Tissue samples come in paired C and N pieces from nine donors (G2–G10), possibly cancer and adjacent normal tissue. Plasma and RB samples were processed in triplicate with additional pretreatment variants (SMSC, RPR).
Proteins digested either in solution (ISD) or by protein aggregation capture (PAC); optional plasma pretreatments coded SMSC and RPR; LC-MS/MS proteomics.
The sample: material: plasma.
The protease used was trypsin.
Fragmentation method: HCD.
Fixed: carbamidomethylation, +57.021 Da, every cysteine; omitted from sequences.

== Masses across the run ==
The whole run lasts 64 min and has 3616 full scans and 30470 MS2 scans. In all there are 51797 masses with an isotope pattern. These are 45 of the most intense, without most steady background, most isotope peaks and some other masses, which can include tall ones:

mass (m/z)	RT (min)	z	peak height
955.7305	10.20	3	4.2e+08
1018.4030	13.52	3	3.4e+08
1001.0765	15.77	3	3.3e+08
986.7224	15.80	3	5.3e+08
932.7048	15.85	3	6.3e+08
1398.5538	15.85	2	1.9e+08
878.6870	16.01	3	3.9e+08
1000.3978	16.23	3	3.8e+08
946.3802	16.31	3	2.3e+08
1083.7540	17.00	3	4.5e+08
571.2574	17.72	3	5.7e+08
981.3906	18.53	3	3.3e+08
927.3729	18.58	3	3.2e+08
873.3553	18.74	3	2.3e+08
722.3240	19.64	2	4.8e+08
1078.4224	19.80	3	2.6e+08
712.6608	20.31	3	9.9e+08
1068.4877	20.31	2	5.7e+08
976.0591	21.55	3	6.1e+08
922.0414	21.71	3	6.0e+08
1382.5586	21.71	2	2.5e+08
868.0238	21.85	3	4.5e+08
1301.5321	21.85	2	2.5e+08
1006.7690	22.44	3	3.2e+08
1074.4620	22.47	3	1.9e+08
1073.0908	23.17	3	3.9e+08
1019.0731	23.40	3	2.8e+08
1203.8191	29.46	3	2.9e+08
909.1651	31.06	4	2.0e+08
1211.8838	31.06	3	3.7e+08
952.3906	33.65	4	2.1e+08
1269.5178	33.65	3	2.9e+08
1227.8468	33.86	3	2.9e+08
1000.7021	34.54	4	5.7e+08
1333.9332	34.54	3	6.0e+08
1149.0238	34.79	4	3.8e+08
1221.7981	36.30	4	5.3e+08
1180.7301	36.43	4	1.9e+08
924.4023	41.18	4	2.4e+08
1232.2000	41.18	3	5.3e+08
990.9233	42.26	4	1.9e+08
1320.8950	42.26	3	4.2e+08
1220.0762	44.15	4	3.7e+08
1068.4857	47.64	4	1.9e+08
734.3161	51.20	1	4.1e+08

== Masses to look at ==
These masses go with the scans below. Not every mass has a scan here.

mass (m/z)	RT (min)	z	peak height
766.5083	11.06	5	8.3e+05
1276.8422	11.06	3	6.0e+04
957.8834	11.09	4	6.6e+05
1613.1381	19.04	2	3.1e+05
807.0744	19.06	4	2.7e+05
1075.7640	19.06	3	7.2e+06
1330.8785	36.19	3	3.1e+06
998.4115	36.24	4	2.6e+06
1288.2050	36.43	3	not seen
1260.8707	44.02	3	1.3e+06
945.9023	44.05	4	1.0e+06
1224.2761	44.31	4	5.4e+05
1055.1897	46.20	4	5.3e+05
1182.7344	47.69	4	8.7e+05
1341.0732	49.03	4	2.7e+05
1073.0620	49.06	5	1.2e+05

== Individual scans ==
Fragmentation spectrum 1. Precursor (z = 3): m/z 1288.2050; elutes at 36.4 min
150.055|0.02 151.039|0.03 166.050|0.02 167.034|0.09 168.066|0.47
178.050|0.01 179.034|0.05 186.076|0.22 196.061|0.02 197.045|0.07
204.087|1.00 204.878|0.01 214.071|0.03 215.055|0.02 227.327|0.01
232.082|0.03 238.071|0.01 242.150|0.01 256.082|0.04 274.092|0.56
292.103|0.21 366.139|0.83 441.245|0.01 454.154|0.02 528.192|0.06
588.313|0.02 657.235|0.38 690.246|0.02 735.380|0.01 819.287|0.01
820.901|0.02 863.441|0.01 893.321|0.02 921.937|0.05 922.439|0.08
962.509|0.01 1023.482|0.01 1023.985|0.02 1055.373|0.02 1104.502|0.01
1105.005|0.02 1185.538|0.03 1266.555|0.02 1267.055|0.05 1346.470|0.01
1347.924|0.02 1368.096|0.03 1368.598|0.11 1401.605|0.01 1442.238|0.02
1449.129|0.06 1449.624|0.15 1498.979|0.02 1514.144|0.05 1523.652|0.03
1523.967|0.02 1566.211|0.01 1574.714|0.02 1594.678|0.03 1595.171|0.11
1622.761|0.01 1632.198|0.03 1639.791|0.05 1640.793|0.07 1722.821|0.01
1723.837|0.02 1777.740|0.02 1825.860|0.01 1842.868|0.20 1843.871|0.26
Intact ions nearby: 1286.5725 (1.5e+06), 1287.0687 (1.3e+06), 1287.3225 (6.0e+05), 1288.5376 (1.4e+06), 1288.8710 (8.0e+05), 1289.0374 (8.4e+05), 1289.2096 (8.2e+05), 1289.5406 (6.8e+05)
Marked peaks: 168.066 oxonium HexNAc-2H2O; 186.076 oxonium HexNAc-H2O; 204.087 oxonium HexNAc; 242.150 b3; 366.139 oxonium HexHexNAc; 441.245 b5; 528.192 oxonium Hex2HexNAc; 588.313 b6; 735.380 b7; 863.441 b8; 921.937 Y1 2+; 922.439 Y1 2+ isotope; 962.509 b9; 1023.482 Y2 2+; 1023.985 Y2 2+ isotope; 1104.502 Y3 2+; 1105.005 Y3 2+ isotope; 1185.538 Y4 2+; 1266.555 Y5 2+; 1267.055 Y5 2+ isotope; 1639.791 Y0; 1640.793 Y0 isotope; 1842.868 Y1; 1843.871 Y1 isotope
Proposed peptide: AGLQAFFQVQECNK with an N-glycan of about 2223 Da, composition not settled (confidence 0.90)

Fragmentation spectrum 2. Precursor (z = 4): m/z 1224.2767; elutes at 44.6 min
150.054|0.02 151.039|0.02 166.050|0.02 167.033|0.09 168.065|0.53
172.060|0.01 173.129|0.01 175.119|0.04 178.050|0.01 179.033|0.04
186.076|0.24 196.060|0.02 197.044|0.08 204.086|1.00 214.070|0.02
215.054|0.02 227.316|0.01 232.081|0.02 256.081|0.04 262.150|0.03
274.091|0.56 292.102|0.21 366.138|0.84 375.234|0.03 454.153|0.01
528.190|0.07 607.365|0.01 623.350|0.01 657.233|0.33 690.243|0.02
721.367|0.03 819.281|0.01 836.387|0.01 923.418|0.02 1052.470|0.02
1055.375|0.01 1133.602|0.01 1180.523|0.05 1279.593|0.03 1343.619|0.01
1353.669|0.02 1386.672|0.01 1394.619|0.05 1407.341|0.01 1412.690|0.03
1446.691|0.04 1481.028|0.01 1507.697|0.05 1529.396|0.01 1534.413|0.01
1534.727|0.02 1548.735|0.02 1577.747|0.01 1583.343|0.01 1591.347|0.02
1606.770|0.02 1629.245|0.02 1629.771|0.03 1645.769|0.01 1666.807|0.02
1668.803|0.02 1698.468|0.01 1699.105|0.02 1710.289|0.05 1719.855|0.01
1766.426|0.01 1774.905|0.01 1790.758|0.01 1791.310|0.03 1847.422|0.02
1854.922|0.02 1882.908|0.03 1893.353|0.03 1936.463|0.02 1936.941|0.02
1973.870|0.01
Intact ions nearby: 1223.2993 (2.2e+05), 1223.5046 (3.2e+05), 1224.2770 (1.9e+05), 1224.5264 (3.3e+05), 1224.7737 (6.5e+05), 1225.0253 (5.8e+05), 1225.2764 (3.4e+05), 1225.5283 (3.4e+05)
Marked peaks: 168.065 oxonium HexNAc-2H2O; 175.119 y1; 186.076 oxonium HexNAc-H2O; 204.086 oxonium HexNAc; 262.150 y2; 274.091 oxonium NeuAc-H2O; 292.102 oxonium NeuAc; 366.138 oxonium HexHexNAc; 375.234 y3; 528.190 oxonium Hex2HexNAc; 657.233 oxonium HexHexNAcNeuAc; 721.367 y6; 836.387 y7; 923.418 y8; 1052.470 y9; 1180.523 y10; 1279.593 y11; 1394.619 y12; 1446.691 Y1 2+; 1507.697 y13; 1606.770 y14; 1629.245 Y3 2+; 1710.289 Y4 2+; 1719.855 y15; 1791.310 Y5 2+; 1882.908 y16
Proposed peptide: VEN[+2204.7724]TTVYYLVLDVQESDCSVLSR (confidence 0.90)

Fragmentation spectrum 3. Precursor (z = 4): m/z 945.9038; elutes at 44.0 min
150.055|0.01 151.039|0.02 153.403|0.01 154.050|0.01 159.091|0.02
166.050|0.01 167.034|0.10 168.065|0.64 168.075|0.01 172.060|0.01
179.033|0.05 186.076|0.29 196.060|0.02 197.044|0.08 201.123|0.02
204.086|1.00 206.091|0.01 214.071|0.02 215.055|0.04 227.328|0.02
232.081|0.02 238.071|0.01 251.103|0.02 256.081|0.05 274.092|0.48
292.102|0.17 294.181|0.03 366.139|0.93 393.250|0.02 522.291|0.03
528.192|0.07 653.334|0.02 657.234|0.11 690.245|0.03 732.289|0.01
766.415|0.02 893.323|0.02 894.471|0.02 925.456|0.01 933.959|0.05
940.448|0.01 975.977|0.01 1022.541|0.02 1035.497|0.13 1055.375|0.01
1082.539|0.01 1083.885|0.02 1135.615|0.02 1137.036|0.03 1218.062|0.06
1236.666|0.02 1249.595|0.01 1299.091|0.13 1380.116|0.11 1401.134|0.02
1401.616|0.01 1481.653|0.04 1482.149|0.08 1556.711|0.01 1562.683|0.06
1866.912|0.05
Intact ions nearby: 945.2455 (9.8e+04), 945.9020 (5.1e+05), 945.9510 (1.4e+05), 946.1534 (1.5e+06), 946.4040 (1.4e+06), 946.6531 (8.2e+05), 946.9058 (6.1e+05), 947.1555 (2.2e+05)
Marked peaks: 168.065 oxonium HexNAc-2H2O; 186.076 oxonium HexNAc-H2O; 204.086 oxonium HexNAc; 274.092 oxonium NeuAc-H2O; 292.102 oxonium NeuAc; 294.181 y2; 366.139 oxonium HexHexNAc; 393.250 y3; 522.291 y4; 528.192 oxonium Hex2HexNAc; 653.334 y5; 657.234 oxonium HexHexNAcNeuAc; 732.289 b7; 766.415 y6; 894.471 y7; 933.959 Y0 2+; 1022.541 y8; 1035.497 Y1 2+; 1135.615 y9; 1137.036 Y2 2+; 1218.062 Y3 2+; 1236.666 y10; 1299.091 Y4 2+; 1380.116 Y5 2+; 1556.711 b14-NH3; 1866.912 Y0
Proposed peptide: LGACN[+1913.6770]DTLQQLMEVFK (confidence 0.90)

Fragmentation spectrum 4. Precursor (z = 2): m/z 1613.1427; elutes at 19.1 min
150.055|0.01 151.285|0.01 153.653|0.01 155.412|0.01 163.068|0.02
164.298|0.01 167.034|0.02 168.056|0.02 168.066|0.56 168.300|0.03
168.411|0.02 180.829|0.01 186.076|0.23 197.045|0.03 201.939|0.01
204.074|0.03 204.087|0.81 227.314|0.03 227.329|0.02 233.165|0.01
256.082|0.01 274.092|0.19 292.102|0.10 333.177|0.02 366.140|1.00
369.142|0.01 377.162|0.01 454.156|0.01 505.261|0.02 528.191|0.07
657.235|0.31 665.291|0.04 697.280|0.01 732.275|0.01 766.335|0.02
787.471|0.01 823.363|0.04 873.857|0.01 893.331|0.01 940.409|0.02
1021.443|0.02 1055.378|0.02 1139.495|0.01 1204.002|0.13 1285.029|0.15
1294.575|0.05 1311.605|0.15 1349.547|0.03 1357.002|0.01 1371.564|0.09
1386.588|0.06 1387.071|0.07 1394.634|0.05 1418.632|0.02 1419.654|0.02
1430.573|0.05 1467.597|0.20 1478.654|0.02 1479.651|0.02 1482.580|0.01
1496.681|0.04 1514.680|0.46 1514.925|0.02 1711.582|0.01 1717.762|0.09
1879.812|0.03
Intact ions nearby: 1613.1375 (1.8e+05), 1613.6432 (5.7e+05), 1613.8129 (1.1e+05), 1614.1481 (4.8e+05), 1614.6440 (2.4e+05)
Marked peaks: 168.066 oxonium HexNAc-2H2O; 186.076 oxonium HexNAc-H2O; 204.087 oxonium HexNAc; 233.165 a2; 274.092 oxonium NeuAc-H2O; 292.102 oxonium NeuAc; 333.177 y3; 366.140 oxonium HexHexNAc; 505.261 y5; 528.191 oxonium Hex2HexNAc; 657.235 oxonium HexHexNAcNeuAc; 665.291 y6; 766.335 y7; 823.363 y8; 940.409 Y3 2+; 1021.443 Y4 2+; 1311.605 Y0; 1514.680 Y1; 1717.762 Y2; 1879.812 Y3
Proposed peptide: FLNN[+1913.6770]GTCTAEGK (confidence 0.90)

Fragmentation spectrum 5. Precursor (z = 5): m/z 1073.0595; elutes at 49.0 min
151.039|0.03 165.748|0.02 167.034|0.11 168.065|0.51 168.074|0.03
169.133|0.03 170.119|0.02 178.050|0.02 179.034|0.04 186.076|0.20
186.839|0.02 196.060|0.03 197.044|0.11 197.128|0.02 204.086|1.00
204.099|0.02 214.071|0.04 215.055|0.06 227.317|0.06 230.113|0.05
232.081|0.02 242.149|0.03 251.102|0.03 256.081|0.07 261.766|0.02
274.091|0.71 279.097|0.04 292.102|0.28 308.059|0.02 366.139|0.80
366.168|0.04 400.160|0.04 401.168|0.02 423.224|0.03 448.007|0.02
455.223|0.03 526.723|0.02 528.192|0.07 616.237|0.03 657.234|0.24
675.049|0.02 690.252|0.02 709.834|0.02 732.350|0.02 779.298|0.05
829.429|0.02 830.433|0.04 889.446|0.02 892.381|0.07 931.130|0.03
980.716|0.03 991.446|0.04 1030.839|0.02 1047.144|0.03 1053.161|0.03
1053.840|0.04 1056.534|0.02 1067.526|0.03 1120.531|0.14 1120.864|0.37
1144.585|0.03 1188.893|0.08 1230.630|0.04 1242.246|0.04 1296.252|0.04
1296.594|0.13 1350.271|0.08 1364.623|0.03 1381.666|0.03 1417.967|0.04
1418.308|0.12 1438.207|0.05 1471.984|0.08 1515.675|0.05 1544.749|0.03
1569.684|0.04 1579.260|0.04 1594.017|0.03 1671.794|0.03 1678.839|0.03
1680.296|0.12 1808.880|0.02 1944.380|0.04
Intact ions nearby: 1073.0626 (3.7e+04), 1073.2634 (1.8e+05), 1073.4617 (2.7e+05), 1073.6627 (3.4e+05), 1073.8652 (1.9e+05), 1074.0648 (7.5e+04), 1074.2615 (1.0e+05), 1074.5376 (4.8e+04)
Marked peaks: 168.065 oxonium HexNAc-2H2O; 186.076 oxonium HexNAc-H2O; 204.086 oxonium HexNAc; 242.149 int. QL; 274.091 oxonium NeuAc-H2O; 292.102 oxonium NeuAc; 366.139 oxonium HexHexNAc; 400.160 b3; 528.192 oxonium Hex2HexNAc; 616.237 b5; 657.234 oxonium HexHexNAcNeuAc; 779.298 b6; 829.429 y6; 830.433 y14 2+; 892.381 b7; 991.446 b8; 1120.531 Y1 3+; 1120.864 Y1 3+ isotope; 1230.630 y10; 1242.246 Y3 3+; 1296.252 Y4 3+; 1296.594 Y4 3+ isotope; 1350.271 Y5 3+; 1680.296 Y1 2+
Proposed peptide: DFHSEYIVSASN[+2204.7724]FTSQLSSQVEQFLHR (confidence 0.90)

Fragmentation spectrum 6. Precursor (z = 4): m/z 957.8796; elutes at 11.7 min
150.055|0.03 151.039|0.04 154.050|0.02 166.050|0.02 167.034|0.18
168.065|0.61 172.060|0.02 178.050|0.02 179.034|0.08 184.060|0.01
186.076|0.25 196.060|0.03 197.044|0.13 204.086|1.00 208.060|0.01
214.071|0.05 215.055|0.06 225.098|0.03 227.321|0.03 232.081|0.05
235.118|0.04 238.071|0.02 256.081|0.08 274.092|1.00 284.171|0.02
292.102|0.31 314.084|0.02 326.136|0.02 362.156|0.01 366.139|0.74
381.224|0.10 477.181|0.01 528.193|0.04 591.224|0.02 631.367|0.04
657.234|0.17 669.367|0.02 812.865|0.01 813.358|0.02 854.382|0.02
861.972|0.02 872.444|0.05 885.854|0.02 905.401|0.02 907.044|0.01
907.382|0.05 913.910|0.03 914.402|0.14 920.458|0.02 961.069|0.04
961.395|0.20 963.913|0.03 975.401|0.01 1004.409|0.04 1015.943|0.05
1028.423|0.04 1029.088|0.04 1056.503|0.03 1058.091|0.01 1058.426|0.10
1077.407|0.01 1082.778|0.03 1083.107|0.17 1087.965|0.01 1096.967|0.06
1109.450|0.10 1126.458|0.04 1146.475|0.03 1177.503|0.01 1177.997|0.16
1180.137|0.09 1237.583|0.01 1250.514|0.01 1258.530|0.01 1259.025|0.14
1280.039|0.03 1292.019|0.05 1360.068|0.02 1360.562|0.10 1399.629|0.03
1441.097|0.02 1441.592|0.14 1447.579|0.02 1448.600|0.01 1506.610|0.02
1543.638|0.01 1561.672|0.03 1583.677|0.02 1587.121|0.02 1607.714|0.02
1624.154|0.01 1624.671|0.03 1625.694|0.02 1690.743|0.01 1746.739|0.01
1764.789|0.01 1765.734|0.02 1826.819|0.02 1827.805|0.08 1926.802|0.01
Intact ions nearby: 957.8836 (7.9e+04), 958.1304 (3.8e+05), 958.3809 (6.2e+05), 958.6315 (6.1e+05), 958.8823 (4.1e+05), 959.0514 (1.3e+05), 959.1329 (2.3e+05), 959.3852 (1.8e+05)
Marked peaks: 168.065 oxonium HexNAc-2H2O; 186.076 oxonium HexNAc-H2O; 204.086 oxonium HexNAc; 225.098 b2; 235.118 int. HP; 274.092 oxonium NeuAc-H2O; 284.171 y2; 292.102 oxonium NeuAc; 362.156 b3; 366.139 oxonium HexHexNAc; 381.224 y3; 528.193 oxonium Hex2HexNAc; 631.367 y5; 657.234 oxonium HexHexNAcNeuAc; 913.910 Y1 2+; 920.458 y8; 1177.503 Y4 2+; 1258.530 Y5 2+; 1826.819 Y1
Proposed peptide: HSHNNNSSDLHPHK plus an N-glycan of composition HexNAc4Hex5NeuAc2 (+2204.772 Da), site not determined (confidence 0.90)

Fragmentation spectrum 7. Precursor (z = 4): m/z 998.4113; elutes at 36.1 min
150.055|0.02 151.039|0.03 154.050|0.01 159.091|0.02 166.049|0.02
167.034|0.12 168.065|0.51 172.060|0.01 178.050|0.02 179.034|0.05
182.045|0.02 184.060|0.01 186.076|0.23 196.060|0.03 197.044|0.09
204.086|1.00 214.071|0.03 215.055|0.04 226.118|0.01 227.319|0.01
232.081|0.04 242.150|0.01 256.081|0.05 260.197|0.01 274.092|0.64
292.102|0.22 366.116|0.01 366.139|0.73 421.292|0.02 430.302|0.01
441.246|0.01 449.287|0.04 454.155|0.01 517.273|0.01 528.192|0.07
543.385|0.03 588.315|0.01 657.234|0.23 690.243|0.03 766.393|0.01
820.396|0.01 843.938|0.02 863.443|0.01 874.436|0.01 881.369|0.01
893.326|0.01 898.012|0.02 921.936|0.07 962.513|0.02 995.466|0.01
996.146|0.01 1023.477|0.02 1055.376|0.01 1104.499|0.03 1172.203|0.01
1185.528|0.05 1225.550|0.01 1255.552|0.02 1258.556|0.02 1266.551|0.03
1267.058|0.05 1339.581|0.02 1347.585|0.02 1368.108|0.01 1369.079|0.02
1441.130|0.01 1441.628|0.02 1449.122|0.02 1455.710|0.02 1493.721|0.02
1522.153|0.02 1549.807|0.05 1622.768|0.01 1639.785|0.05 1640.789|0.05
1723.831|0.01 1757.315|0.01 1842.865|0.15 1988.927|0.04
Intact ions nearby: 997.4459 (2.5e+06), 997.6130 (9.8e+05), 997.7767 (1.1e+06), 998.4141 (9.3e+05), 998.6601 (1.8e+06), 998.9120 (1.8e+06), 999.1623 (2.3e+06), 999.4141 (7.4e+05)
Marked peaks: 168.065 oxonium HexNAc-2H2O; 186.076 oxonium HexNAc-H2O; 204.086 oxonium HexNAc; 242.150 b3; 274.092 oxonium NeuAc-H2O; 292.102 oxonium NeuAc; 366.139 oxonium HexHexNAc; 441.246 b5; 528.192 oxonium Hex2HexNAc; 588.315 b6; 657.234 oxonium HexHexNAcNeuAc; 820.396 Y0 2+; 863.443 b8; 921.936 Y1 2+; 962.513 b9; 1023.477 Y2 2+; 1104.499 Y3 2+; 1185.528 Y4 2+; 1266.551 Y5 2+; 1267.058 Y5 2+ isotope; 1493.721 y12-H2O; 1639.785 Y0; 1640.789 Y0 isotope; 1842.865 Y1; 1988.927 Y1+Fuc
Proposed peptide: AGLQAFFQVQECN[+2350.8304]K (confidence 0.90)

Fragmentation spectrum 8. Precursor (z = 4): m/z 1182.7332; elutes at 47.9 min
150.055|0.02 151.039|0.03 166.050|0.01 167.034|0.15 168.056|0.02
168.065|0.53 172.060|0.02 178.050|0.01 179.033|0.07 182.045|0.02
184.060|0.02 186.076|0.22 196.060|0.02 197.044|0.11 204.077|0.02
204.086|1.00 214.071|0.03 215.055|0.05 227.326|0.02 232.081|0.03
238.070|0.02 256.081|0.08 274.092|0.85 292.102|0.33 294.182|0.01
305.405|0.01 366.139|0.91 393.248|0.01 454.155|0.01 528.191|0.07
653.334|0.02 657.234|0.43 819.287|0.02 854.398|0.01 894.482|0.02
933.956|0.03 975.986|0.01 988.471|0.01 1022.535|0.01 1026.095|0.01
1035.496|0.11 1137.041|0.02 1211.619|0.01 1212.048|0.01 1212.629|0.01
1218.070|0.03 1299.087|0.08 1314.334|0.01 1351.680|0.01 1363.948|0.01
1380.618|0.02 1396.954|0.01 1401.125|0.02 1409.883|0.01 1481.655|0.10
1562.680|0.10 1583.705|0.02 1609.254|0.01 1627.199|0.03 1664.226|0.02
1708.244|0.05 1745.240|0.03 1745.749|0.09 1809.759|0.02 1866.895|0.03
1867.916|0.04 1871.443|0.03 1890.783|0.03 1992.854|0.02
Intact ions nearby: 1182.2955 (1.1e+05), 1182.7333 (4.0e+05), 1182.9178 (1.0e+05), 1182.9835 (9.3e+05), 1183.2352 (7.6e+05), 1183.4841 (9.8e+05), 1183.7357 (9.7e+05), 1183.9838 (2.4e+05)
Marked peaks: 168.065 oxonium HexNAc-2H2O; 186.076 oxonium HexNAc-H2O; 204.086 oxonium HexNAc; 274.092 oxonium NeuAc-H2O; 292.102 oxonium NeuAc; 294.182 y2; 366.139 oxonium HexHexNAc; 393.248 y3; 528.191 oxonium Hex2HexNAc; 653.334 y5; 657.234 oxonium HexHexNAcNeuAc; 894.482 y7; 933.956 Y0 2+; 1022.535 y8; 1035.496 Y1 2+; 1137.041 Y2 2+; 1218.070 Y3 2+; 1299.087 Y4 2+; 1351.680 y11; 1866.895 Y0
Proposed peptide: LGACN[+2861.0001]DTLQQLMEVFK (confidence 0.90)

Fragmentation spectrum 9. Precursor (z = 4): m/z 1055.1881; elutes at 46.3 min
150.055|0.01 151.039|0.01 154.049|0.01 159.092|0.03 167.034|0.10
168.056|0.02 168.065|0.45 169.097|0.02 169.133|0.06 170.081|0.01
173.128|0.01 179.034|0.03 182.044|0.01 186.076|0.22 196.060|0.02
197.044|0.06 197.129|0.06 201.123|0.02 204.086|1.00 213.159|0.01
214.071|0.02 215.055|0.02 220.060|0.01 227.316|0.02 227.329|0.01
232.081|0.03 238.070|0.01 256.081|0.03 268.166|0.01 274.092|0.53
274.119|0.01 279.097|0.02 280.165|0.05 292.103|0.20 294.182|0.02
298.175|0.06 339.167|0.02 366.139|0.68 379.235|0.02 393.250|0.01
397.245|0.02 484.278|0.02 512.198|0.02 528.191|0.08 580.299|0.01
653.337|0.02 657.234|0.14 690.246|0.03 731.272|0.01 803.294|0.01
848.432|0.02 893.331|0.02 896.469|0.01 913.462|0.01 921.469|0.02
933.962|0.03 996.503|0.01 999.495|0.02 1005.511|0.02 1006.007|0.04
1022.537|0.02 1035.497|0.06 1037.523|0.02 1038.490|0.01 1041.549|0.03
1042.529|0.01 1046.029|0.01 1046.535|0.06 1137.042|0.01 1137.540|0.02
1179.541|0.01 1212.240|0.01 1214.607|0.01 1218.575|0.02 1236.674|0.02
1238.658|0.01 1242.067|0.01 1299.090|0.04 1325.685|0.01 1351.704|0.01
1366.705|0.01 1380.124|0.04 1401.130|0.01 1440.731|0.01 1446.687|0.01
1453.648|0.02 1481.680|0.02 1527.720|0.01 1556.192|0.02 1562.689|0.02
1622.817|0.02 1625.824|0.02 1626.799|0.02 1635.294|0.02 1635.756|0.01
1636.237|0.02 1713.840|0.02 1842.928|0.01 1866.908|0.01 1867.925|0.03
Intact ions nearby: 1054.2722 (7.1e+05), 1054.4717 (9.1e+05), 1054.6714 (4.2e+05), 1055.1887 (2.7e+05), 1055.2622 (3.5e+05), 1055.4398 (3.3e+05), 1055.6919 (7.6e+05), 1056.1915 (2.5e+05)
Marked peaks: 168.065 oxonium HexNAc-2H2O; 186.076 oxonium HexNAc-H2O; 197.129 y3 2+; 204.086 oxonium HexNAc; 274.092 oxonium NeuAc-H2O; 292.103 oxonium NeuAc; 294.182 y2; 366.139 oxonium HexHexNAc; 393.250 y3; 512.198 oxonium HexHexNAcFuc; 528.191 oxonium Hex2HexNAc; 653.337 y5; 657.234 oxonium HexHexNAcNeuAc; 933.962 Y0 2+; 1005.511 y8-NH3; 1022.537 y8; 1035.497 Y1 2+; 1137.042 Y2 2+; 1137.540 Y2 2+ isotope; 1214.607 b11; 1236.674 y10; 1299.090 Y4 2+; 1351.704 y11; 1380.124 Y5 2+; 1866.908 Y0; 1867.925 Y0 isotope
Proposed peptide: LGACN[+2350.8304]DTLQQLMEVFK (confidence 0.90)

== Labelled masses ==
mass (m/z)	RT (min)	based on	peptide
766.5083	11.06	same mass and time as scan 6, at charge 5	HSHNNNSSDLHPHK, carrying an N-glycan of composition HexNAc4Hex5NeuAc2 (+2204.772 Da) at an undetermined site
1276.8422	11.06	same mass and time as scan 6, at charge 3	HSHNNNSSDLHPHK + an N-glycan of composition HexNAc4Hex5NeuAc2 (+2204.772 Da) (site open)
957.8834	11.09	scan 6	HSHNNNSSDLHPHK with an N-glycan of composition HexNAc4Hex5NeuAc2 (+2204.772 Da) (unlocalised)
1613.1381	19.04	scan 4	FLNN[+1913.6770]GTCTAEGK
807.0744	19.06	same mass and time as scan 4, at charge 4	FLNN[+1913.6770]GTCTAEGK
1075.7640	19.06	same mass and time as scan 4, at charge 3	FLNN[+1913.6770]GTCTAEGK
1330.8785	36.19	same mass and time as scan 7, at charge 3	AGLQAFFQVQECN[+2350.8304]K
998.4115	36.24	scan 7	AGLQAFFQVQECN[+2350.8304]K
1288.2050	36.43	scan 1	AGLQAFFQVQECNK plus an N-glycan near 2223 Da; its composition is open
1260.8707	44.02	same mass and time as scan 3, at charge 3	LGACN[+1913.6770]DTLQQLMEVFK
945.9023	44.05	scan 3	LGACN[+1913.6770]DTLQQLMEVFK
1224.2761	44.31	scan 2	VEN[+2204.7724]TTVYYLVLDVQESDCSVLSR
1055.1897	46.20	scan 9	LGACN[+2350.8304]DTLQQLMEVFK
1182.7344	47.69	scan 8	LGACN[+2861.0001]DTLQQLMEVFK
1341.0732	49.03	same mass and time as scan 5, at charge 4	DFHSEYIVSASN[+2204.7724]FTSQLSSQVEQFLHR
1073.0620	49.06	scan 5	DFHSEYIVSASN[+2204.7724]FTSQLSSQVEQFLHR